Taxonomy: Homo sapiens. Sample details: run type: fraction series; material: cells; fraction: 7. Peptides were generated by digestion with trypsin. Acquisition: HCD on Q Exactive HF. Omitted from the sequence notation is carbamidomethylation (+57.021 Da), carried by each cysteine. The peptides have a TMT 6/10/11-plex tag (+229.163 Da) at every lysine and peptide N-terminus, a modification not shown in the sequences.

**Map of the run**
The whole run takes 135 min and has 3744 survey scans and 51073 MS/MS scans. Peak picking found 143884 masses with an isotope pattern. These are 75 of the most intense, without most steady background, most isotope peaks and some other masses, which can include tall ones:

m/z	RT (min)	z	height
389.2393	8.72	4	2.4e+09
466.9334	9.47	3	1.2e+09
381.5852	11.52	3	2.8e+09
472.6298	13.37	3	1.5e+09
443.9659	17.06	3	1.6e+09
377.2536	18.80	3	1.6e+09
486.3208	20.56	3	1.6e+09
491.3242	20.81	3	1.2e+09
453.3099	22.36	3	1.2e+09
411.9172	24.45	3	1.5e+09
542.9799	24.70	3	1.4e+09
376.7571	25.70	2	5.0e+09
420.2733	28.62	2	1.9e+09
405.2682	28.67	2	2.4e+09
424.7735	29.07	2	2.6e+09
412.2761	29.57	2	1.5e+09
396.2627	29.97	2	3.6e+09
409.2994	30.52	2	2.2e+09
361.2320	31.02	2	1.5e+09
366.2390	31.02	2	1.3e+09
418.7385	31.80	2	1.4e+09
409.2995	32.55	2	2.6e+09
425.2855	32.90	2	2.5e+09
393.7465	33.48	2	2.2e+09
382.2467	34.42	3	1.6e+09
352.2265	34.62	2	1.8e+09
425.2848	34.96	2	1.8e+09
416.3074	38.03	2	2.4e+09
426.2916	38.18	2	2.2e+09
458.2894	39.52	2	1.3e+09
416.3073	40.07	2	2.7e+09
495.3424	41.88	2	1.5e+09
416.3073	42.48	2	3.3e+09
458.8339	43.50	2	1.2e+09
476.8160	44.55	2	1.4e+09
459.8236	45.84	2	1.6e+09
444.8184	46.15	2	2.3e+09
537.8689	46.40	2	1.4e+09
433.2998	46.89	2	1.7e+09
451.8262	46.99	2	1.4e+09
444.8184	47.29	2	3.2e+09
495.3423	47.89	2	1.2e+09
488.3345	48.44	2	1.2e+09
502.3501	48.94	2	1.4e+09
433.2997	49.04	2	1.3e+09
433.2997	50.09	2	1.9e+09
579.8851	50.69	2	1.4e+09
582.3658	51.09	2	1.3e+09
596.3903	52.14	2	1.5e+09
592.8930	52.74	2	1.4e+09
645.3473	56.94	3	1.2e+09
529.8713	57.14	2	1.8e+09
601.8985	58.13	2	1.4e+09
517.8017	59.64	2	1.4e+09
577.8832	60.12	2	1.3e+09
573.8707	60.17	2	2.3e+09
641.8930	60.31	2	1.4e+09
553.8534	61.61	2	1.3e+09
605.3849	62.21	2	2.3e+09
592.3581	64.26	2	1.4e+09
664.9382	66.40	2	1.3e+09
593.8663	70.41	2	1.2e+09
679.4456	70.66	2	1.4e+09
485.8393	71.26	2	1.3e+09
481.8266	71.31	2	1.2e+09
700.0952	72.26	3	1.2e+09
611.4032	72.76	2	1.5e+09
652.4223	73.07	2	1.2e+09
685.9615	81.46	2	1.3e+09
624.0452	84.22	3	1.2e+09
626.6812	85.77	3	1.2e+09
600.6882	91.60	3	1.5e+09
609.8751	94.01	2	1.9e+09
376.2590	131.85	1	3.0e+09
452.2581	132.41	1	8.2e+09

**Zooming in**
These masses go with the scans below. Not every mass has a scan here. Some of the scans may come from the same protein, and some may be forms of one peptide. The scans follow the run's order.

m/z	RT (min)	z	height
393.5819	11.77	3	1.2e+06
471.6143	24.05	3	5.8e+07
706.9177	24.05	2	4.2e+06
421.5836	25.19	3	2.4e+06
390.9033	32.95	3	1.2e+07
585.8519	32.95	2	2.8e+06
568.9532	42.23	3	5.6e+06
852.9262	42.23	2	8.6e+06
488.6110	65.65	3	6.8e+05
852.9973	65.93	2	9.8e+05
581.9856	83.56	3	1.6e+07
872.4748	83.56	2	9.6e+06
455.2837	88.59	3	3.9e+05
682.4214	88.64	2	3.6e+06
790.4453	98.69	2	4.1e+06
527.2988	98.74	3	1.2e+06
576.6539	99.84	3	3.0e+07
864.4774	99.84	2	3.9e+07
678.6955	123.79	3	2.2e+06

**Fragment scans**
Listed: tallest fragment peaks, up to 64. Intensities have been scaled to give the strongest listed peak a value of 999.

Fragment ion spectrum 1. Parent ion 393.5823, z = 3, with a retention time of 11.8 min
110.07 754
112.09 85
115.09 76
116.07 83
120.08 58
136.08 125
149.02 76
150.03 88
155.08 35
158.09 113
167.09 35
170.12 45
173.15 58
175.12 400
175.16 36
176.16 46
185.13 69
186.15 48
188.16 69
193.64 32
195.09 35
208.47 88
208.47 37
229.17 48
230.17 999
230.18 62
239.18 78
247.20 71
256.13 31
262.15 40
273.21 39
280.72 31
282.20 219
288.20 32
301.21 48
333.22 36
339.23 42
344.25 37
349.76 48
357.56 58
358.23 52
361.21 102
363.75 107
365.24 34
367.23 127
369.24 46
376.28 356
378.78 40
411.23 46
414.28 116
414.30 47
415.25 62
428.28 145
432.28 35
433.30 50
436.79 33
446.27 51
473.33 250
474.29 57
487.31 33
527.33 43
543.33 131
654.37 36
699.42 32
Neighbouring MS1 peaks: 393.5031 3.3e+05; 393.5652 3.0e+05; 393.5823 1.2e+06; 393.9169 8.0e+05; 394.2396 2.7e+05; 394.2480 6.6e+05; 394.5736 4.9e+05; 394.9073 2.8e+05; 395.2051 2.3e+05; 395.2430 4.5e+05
Peptide: HLRPGTLR [0.99]
From: Nucleoside diphosphate kinase homolog 7 (NME7, Q9Y5B8)
Identified fragments: 110.07: imm. H, 112.09: imm. R-NH3, 158.09: y1-NH3, 175.12: y1, 230.17: cleaved tag, 256.13: int. PGT, 288.20: y2, 339.23: a1, 358.23: b4-H2O++, 367.23: b1, 446.27: y4, 543.33: y5, 699.42: y6

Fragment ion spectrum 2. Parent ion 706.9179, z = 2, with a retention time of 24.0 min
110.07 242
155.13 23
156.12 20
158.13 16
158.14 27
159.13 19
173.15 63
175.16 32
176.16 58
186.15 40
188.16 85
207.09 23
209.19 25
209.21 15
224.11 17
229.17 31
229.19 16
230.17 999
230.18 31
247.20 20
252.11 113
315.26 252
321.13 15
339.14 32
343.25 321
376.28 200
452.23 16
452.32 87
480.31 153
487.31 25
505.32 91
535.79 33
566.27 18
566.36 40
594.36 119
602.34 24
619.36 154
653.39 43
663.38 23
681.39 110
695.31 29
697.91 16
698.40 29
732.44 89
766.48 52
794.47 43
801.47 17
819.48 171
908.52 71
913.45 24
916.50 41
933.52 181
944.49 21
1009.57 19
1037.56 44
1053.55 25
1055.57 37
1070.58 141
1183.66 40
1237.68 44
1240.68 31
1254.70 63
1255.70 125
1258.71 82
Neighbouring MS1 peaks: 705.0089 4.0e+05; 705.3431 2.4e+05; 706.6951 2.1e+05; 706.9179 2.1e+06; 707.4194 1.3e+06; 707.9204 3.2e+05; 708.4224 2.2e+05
Peptide: LHNSLNEK [0.99]
From: E3 UFM1-protein ligase 1 (UFL1, O94874)
Identified fragments: 110.07: imm. H, 224.11: int. HN-CO, 230.17: cleaved tag, 252.11: int. HN, 315.26: a1, 321.13: int. HNS-H2O, 339.14: int. HNS, 343.25: b1, 376.28: y1, 452.23: int. HNSL, 452.32: a2, 480.31: b2, 487.31: y2-H2O, 505.32: y2, 535.79: y7++, 566.36: a3, 594.36: b3, 602.34: y3-NH3, 619.36: y3, 653.39: a4, 663.38: b4-H2O, 681.39: b4, 697.91: precursor-H2O++, 698.40: precursor-NH3++, 732.44: y4, 766.48: a5, 794.47: b5, 801.47: y5-H2O, 819.48: y5, 908.52: b6, 916.50: y6-NH3, 933.52: y6, 1009.57: a7, 1037.56: b7, 1053.55: y7-NH3, 1070.58: y7

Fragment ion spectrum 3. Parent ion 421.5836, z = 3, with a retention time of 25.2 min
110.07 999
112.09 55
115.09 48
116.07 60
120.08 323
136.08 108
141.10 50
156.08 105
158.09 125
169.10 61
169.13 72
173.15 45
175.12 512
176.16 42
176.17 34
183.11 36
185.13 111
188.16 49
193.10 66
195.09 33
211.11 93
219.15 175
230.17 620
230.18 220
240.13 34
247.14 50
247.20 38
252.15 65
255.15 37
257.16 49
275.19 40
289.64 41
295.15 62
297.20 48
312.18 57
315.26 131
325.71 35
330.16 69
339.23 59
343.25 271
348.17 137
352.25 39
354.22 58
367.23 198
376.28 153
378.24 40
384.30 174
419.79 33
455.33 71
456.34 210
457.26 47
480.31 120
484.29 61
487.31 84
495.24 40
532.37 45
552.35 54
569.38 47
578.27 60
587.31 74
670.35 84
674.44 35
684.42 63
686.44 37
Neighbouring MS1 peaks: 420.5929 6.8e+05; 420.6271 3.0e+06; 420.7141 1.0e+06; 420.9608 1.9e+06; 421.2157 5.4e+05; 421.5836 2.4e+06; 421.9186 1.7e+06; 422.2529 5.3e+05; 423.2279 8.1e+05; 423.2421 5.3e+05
Peptide: ILHGGMIHR [0.99]
From: 55 kDa erythrocyte membrane protein (MPP1, Q00013)
Identified fragments: 110.07: imm. H, 112.09: imm. R-NH3, 158.09: y1-NH3, 175.12: y1, 230.17: cleaved tag, 295.15: y2-NH3, 297.20: b3++, 312.18: y2, 315.26: a1, 325.71: b4++, 343.25: b1, 354.22: b5++, 456.34: b2, 670.35: y6

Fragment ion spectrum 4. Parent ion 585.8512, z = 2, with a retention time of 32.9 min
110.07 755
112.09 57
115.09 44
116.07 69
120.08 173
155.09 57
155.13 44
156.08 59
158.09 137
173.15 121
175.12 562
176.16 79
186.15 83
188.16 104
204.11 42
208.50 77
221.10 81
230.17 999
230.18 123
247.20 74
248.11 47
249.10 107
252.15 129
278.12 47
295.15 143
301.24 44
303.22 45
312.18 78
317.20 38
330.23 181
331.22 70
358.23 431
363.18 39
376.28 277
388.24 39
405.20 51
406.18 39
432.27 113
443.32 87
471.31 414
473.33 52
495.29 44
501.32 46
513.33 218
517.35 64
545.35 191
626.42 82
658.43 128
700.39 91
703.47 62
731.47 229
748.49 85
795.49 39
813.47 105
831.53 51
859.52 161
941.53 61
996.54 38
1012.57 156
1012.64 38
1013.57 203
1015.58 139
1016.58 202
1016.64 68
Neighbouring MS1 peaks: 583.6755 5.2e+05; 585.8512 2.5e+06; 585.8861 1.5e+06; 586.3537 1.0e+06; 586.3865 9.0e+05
Peptide: QILFQHR [0.95]
From: E3 UFM1-protein ligase 1 (UFL1, O94874)
Identified fragments: 110.07: imm. H, 112.09: imm. R-NH3, 120.08: imm. F, 158.09: y1-NH3, 175.12: y1, 230.17: cleaved tag, 295.15: y2-NH3, 312.18: y2, 330.23: a1, 358.23: b1, 443.32: a2, 471.31: b2, 700.39: y5, 703.47: a4, 731.47: b4, 813.47: y6, 831.53: a5, 859.52: b5

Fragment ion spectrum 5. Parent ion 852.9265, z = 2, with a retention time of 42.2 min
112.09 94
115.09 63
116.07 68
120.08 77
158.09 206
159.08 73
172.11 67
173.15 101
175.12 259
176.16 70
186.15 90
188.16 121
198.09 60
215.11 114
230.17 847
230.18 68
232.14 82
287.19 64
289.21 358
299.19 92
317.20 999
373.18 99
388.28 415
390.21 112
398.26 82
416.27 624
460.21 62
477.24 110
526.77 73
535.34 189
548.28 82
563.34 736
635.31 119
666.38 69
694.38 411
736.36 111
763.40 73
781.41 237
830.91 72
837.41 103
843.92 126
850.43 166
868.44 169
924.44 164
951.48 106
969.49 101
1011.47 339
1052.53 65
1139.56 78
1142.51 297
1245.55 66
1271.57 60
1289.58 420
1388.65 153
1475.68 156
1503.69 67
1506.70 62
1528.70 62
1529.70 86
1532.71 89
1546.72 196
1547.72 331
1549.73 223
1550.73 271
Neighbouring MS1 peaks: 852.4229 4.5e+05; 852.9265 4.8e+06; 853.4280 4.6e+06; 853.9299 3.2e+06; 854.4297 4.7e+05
Peptide: SVFMSSTTSASGTGR [0.99]
From: E3 UFM1-protein ligase 1 (UFL1, O94874)
Identified fragments: 112.09: imm. R-NH3, 120.08: imm. F, 158.09: y1-NH3, 159.08: int. SA, 175.12: y1, 215.11: y2-NH3, 230.17: cleaved tag, 232.14: y2, 289.21: a1, 317.20: b1, 373.18: y4-NH3, 388.28: a2, 390.21: y4, 398.26: b2-H2O, 416.27: b2, 460.21: y5-NH3, 477.24: y5, 535.34: a3, 548.28: y6, 563.34: b3, 635.31: y7, 666.38: a4, 694.38: b4, 736.36: y8, 763.40: b5-H2O, 781.41: b5, 837.41: y9, 843.92: precursor-H2O++, 850.43: b6-H2O, 868.44: b6, 924.44: y10, 951.48: b7-H2O, 969.49: b7, 1011.47: y11, 1052.53: b8-H2O, 1139.56: b9-H2O, 1142.51: y12, 1271.57: y13-H2O, 1289.58: y13, 1388.65: y14

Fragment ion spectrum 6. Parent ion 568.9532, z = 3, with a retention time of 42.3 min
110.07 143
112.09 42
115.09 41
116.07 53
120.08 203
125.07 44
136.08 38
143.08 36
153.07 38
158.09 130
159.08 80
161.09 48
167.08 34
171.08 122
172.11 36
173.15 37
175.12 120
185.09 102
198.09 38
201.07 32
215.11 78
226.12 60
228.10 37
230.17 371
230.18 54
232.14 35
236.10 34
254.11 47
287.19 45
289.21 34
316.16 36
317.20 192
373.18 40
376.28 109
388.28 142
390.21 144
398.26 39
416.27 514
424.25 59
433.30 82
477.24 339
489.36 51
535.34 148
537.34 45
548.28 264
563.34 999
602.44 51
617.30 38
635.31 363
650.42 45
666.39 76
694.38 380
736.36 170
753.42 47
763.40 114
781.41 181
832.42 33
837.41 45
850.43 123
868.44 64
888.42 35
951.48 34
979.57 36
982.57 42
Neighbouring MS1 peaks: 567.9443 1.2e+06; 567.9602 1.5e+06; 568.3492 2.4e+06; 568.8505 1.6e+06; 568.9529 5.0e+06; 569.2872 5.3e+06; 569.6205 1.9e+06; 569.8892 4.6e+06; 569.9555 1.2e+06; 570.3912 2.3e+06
Same neutral mass as scan 5, at another charge and at about the same time. Recurring here: scan 5's y1, y2, y4, y5, y6, y7, y8 and y9.
Peptide: SVFMSSTTSASGTGR [0.99]
From: E3 UFM1-protein ligase 1 (UFL1, O94874)
Identified fragments: 112.09: imm. R-NH3, 120.08: imm. F, 158.09: y1-NH3, 159.08: int. SA, 175.12: y1, 215.11: y2-NH3, 230.17: cleaved tag, 232.14: y2, 289.21: a1, 316.16: y3-NH3, 317.20: b1, 373.18: y4-NH3, 388.28: a2, 390.21: y4, 398.26: b2-H2O, 416.27: b2, 477.24: y5, 535.34: a3, 548.28: y6, 563.34: b3, 617.30: y7-H2O, 635.31: y7, 666.39: a4, 694.38: b4, 736.36: y8, 753.42: a5, 763.40: b5-H2O, 781.41: b5, 837.41: y9, 850.43: b6-H2O, 868.44: b6, 951.48: b7-H2O

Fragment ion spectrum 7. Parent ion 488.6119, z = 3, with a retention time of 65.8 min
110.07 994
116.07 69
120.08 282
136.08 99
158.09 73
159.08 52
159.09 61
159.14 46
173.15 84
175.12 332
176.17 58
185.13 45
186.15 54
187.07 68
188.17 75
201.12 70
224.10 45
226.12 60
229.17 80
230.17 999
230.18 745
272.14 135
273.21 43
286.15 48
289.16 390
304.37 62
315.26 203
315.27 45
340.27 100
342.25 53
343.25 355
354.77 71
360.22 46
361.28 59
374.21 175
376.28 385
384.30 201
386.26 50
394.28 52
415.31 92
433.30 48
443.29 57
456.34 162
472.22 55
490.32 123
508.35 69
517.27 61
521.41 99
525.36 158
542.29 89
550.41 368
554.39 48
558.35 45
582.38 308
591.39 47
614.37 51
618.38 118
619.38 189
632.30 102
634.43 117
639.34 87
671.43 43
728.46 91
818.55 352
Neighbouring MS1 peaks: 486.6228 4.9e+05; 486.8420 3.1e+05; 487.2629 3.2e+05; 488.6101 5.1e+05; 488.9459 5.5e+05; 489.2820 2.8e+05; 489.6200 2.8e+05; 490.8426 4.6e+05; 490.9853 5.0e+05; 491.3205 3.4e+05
Peptide: IIS(-18.01)GHIDLDNR [0.90]
From: E3 UFM1-protein ligase 1 (UFL1, O94874)
Identified fragments: 110.07: imm. H, 158.09: y1-NH3, 175.12: y1, 230.17: cleaved tag, 272.14: y2-NH3, 289.16: y2, 315.26: a1, 343.25: b1, 360.22: b5++, 456.34: b2, 517.27: y4, 525.36: b3, 554.39: a4, 582.38: b4, 632.30: y5

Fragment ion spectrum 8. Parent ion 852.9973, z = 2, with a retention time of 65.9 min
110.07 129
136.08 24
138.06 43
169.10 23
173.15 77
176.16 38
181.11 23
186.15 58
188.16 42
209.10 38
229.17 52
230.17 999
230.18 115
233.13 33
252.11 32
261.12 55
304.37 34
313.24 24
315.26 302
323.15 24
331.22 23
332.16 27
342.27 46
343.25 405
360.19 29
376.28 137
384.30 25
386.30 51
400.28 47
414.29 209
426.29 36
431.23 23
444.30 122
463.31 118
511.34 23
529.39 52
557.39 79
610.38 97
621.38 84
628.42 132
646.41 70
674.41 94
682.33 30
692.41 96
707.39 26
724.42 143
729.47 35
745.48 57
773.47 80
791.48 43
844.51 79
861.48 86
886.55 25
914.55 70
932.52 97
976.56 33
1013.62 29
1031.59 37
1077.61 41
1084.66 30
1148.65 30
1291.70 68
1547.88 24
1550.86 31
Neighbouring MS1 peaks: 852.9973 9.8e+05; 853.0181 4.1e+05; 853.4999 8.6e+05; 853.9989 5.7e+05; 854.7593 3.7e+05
Peptide: IAPYVAHNFSK [0.99]
From: Pyruvate carboxylase, mitochondrial (PC, P11498)
Identified fragments: 110.07: imm. H, 136.08: imm. Y, 169.10: int. AP, 181.11: int. AH-CO, 209.10: int. AH, 230.17: cleaved tag, 233.13: int. PY-CO, 252.11: int. HN, 261.12: int. PY, 315.26: a1, 323.15: int. AHN, 332.16: int. APY, 343.25: b1, 360.19: int. PYV, 376.28: y1, 386.30: a2, 414.29: b2, 431.23: int. APYV, 463.31: y2, 511.34: b3, 610.38: y3, 646.41: a4, 674.41: b4, 682.33: int. PYVAHN, 707.39: y4-NH3, 724.42: y4, 745.48: a5, 773.47: b5, 844.51: b6, 861.48: y5, 932.52: y6, 1031.59: y7, 1077.61: b8-H2O, 1291.70: y9

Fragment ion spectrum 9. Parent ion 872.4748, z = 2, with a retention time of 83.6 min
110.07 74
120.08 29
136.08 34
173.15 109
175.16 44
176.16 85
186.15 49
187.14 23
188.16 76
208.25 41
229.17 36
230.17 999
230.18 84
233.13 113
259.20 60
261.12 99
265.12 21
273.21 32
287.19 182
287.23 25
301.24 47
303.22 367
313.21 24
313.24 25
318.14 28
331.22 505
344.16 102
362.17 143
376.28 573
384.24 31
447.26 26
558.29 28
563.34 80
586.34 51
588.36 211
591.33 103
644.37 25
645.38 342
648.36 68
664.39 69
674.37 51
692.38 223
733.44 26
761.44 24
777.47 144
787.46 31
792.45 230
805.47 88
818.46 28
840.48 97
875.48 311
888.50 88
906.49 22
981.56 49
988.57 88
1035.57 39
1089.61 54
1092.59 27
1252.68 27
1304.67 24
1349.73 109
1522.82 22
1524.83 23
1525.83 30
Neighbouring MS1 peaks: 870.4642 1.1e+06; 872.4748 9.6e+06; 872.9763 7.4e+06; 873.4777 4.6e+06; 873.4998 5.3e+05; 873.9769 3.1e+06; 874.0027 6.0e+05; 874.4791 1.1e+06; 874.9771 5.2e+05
Peptide: TPYTIM(+15.99)FGPDK [0.99]
From: Calnexin (CANX, P27824)
Identified fragments: 120.08: imm. F, 136.08: imm. Y, 230.17: cleaved tag, 233.13: int. PY-CO, 261.12: int. PY, 265.12: int. YT, 303.22: a1, 331.22: b1, 344.16: int. PYT-H2O, 362.17: int. PYT, 376.28: y1, 563.34: a3, 588.36: y3, 591.33: b3, 645.38: y4, 664.39: a4, 674.37: b4-H2O, 692.38: b4, 777.47: a5, 787.46: b5-H2O, 792.45: y5, 805.47: b5, 840.48: precursor-CH4SO++, 875.48: y6-CH4SO, 888.50: b6-CH4SO, 988.57: y7-CH4SO, 1035.57: b7-CH4SO, 1089.61: y8-CH4SO, 1092.59: b8-CH4SO, 1252.68: y9-CH4SO, 1304.67: b10-CH4SO, 1349.73: y10-CH4SO

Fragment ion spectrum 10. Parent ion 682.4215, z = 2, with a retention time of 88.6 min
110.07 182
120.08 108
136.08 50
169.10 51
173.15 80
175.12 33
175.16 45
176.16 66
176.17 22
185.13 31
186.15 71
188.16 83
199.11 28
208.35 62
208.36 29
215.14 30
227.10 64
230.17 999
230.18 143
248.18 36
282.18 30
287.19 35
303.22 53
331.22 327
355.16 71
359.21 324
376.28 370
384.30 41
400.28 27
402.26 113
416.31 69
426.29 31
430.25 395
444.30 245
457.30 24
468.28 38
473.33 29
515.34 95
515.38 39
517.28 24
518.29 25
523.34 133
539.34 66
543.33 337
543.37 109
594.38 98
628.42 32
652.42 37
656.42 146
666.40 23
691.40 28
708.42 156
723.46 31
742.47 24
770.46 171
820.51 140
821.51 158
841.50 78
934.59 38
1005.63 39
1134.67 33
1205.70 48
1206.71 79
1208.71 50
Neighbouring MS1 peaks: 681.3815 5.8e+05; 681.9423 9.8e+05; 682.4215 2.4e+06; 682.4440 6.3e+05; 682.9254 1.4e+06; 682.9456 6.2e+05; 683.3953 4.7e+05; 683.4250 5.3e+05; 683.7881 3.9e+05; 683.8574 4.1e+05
Peptide: EALINAFK [0.99]
From: [Pyruvate dehydrogenase [acetyl-transferring]]-phosphatase 1, mitochondrial (PDP1, Q9P0J1)
Identified fragments: 120.08: imm. F, 185.13: int. AL, 230.17: cleaved tag, 331.22: a1, 359.21: b1, 376.28: y1, 402.26: a2, 430.25: b2, 515.34: a3, 523.34: y2, 543.33: b3, 594.38: y3, 628.42: a4, 656.42: b4, 691.40: y4-NH3, 708.42: y4, 742.47: a5, 770.46: b5, 821.51: y5, 841.50: b6, 934.59: y6, 1005.63: y7

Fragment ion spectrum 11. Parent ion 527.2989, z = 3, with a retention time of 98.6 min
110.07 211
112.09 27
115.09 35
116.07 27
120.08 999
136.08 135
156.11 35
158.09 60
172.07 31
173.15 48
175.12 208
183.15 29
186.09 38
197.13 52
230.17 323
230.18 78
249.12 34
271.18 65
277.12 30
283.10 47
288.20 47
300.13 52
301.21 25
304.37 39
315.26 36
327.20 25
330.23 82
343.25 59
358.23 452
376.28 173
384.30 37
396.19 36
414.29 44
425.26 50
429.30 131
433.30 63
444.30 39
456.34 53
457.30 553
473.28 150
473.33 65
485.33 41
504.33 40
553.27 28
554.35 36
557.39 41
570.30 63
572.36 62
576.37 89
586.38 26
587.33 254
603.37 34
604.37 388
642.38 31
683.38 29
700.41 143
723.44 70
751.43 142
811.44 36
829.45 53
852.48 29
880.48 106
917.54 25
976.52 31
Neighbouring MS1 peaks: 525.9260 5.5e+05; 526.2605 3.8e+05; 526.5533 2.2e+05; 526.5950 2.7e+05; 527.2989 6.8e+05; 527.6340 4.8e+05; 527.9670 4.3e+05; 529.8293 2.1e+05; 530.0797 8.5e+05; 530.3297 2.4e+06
Peptide: QVFFELNGQLR [0.99]
From: Pyruvate carboxylase, mitochondrial (PC, P11498)
Identified fragments: 112.09: imm. R-NH3, 120.08: imm. F, 158.09: y1-NH3, 172.07: int. NG, 175.12: y1, 186.09: int. GQ, 230.17: cleaved tag, 249.12: int. FE-CO, 271.18: y2-NH3, 277.12: int. FE, 288.20: y2, 300.13: int. NGQ, 330.23: a1, 358.23: b1, 429.30: a2, 457.30: b2, 473.28: y4, 570.30: y5-NH3, 576.37: a3, 587.33: y5, 604.37: b3, 683.38: y6-NH3, 700.41: y6, 723.44: a4, 751.43: b4, 811.44: y7-H2O, 829.45: y7, 852.48: a5, 880.48: b5, 976.52: y8

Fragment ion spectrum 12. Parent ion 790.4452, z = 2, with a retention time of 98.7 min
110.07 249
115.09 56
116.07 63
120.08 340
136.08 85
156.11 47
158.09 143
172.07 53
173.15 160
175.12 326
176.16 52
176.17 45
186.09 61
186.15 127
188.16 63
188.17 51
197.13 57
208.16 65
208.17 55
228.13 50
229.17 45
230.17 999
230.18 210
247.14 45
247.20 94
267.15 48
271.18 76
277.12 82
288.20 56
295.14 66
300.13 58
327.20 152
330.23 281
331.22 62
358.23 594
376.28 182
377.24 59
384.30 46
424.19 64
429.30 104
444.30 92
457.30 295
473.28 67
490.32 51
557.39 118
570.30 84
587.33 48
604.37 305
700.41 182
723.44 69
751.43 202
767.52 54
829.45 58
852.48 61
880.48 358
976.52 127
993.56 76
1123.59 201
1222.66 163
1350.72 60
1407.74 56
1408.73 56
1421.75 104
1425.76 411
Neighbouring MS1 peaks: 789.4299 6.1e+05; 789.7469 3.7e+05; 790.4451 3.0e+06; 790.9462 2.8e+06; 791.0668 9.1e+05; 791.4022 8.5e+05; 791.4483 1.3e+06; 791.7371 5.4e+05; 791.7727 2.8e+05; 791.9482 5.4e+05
The same neutral mass as scan 11, at another charge and at about the same time. The peaks in common include that scan's b5, y1, y2, y4, y5, y6, y7 and y8.
Peptide: QVFFELNGQLR [0.99]
From: Pyruvate carboxylase, mitochondrial (PC, P11498)
Identified fragments: 120.08: imm. F, 158.09: y1-NH3, 172.07: int. NG, 175.12: y1, 186.09: int. GQ, 228.13: int. LN, 230.17: cleaved tag, 247.14: int. VF, 267.15: int. FF-CO, 271.18: y2-NH3, 277.12: int. FE, 288.20: y2, 295.14: int. FF, 300.13: int. NGQ, 330.23: a1, 358.23: b1, 424.19: int. FFE, 429.30: a2, 457.30: b2, 473.28: y4, 570.30: y5-NH3, 587.33: y5, 604.37: b3, 700.41: y6, 723.44: a4, 751.43: b4, 829.45: y7, 852.48: a5, 880.48: b5, 976.52: y8, 993.56: b6, 1123.59: y9, 1222.66: y10

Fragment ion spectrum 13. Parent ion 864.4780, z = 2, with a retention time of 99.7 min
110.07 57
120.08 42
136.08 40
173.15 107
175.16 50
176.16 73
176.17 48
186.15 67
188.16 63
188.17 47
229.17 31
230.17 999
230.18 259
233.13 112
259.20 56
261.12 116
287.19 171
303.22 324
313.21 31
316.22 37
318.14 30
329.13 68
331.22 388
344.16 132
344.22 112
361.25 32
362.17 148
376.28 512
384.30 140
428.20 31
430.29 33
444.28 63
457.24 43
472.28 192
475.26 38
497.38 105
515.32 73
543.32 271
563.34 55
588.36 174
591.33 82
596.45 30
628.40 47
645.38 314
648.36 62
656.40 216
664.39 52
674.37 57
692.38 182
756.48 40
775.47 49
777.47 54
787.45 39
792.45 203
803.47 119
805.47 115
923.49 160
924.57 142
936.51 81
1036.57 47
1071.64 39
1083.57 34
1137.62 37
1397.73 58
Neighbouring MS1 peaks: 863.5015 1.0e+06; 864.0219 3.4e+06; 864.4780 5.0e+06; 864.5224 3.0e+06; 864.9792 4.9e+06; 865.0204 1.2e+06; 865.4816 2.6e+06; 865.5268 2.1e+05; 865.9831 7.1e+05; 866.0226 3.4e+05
Compared with scan 9, the neutral mass is about 15.99 Da lighter. Shared peaks include scan 9's b1, b3, b4, b5, y1, y3, y4 and y5.
Peptide: TPYTIMFGPDK [0.99]
From: Calnexin (CANX, P27824)
Identified fragments: 120.08: imm. F, 136.08: imm. Y, 230.17: cleaved tag, 303.22: a1, 331.22: b1, 344.16: int. PYT-H2O, 362.17: int. PYT, 376.28: y1, 475.26: int. PYTI, 563.34: a3, 588.36: y3, 591.33: b3, 645.38: y4, 664.39: a4, 674.37: b4-H2O, 692.38: b4, 777.47: a5, 787.45: b5-H2O, 792.45: y5, 805.47: b5, 923.49: y6, 936.51: b6, 1036.57: y7, 1083.57: b7, 1137.62: y8, 1397.73: y10

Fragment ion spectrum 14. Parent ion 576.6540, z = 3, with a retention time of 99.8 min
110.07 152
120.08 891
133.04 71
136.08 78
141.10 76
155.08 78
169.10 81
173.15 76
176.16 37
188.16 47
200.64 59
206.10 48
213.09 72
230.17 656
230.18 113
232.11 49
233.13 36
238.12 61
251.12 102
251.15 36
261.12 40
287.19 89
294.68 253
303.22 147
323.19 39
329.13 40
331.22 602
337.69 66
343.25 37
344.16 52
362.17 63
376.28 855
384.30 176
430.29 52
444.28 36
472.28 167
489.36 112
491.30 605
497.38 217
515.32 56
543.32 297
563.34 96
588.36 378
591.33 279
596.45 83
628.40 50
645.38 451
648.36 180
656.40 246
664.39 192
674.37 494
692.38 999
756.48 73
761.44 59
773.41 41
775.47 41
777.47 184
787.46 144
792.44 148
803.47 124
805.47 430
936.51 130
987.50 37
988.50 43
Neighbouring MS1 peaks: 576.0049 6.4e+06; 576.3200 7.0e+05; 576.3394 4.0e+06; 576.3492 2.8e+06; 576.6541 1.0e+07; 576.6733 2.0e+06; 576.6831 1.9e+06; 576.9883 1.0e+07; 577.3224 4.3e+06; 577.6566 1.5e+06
The same neutral mass as scan 13, at another charge and at about the same time. Recurring here: scan 13's b3, b4, b5, b6, y1, y3, y4 and y5.
Peptide: TPYTIMFGPDK [0.99]
From: Calnexin (CANX, P27824)
Identified fragments: 120.08: imm. F, 136.08: imm. Y, 155.08: int. GP, 213.09: int. PD, 230.17: cleaved tag, 233.13: int. PY-CO, 261.12: int. PY, 294.68: y3++, 303.22: a1, 323.19: y4++, 331.22: b1, 344.16: int. PYT-H2O, 362.17: int. PYT, 376.28: y1, 491.30: y2, 563.34: a3, 588.36: y3, 591.33: b3, 645.38: y4, 664.39: a4, 674.37: b4-H2O, 692.38: b4, 777.47: a5, 787.46: b5-H2O, 792.44: y5, 805.47: b5, 936.51: b6

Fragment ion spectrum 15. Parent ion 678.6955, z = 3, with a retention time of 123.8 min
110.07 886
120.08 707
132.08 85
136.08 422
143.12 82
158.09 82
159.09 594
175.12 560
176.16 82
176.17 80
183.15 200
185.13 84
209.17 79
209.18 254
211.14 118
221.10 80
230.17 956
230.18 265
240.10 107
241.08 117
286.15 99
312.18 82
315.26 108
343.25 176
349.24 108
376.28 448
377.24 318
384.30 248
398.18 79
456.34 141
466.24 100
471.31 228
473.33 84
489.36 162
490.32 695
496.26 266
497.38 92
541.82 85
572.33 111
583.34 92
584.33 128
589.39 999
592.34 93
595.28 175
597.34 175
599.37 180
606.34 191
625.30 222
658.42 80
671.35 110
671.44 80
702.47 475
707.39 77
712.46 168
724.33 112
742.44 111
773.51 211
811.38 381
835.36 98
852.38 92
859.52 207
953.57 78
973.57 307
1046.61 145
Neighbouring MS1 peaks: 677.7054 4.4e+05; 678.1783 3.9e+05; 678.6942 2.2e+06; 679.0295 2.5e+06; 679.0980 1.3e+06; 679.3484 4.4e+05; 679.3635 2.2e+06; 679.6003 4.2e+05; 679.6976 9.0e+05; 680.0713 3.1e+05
Peptide: FLVLATDGLWETM(+15.99)HR [0.99]
From: [Pyruvate dehydrogenase [acetyl-transferring]]-phosphatase 1, mitochondrial (PDP1, Q9P0J1)
Identified fragments: 110.07: imm. H, 120.08: imm. F, 158.09: y1-NH3, 159.09: imm. W, 175.12: y1, 185.13: int. LA, 230.17: cleaved tag, 312.18: y2, 349.24: a1, 377.24: b1, 490.32: b2, 496.26: y4-CH4SO, 589.39: b3, 625.30: y5-CH4SO, 702.47: b4, 773.51: b5, 811.38: y6-CH4SO, 1046.61: b8

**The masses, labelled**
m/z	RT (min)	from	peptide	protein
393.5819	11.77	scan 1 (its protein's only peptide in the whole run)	HLRPGTLR	NME7 (rests on one peptide)
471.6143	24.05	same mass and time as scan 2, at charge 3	LHNSLNEK	UFL1
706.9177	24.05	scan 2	LHNSLNEK	UFL1
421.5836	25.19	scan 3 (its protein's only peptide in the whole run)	ILHGGMIHR	MPP1 (rests on one peptide)
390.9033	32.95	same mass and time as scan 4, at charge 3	QILFQHR	UFL1
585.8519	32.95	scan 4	QILFQHR	UFL1
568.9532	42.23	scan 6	SVFMSSTTSASGTGR	UFL1
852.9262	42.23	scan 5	SVFMSSTTSASGTGR	UFL1
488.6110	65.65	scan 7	IIS(-18.01)GHIDLDNR	UFL1
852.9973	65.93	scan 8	IAPYVAHNFSK	PC
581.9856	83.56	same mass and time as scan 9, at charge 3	TPYTIM(+15.99)FGPDK	CANX
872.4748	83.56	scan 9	TPYTIM(+15.99)FGPDK	CANX
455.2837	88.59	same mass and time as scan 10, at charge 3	EALINAFK	PDP1
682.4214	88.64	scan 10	EALINAFK	PDP1
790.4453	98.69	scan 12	QVFFELNGQLR	PC
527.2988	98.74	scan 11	QVFFELNGQLR	PC
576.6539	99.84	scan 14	TPYTIMFGPDK	CANX
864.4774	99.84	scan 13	TPYTIMFGPDK	CANX
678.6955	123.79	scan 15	FLVLATDGLWETM(+15.99)HR	PDP1

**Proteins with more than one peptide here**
- Scans 2, 4, 5, 6 and 7: 4 peptides of E3 UFM1-protein ligase 1 (UFL1, O94874). These scans cover residues 164-174, 519-533, 626-633 and 663-669 of its 794 residues.
- Scans 8, 11 and 12: 2 peptides of Pyruvate carboxylase, mitochondrial (PC, P11498). These scans cover residues 590-600 and 1075-1085 of its 1178 residues.
- Scans 10 and 15: 2 peptides of [Pyruvate dehydrogenase [acetyl-transferring]]-phosphatase 1, mitochondrial (PDP1, Q9P0J1). These scans cover residues 234-241 and 412-426 of its 537 residues.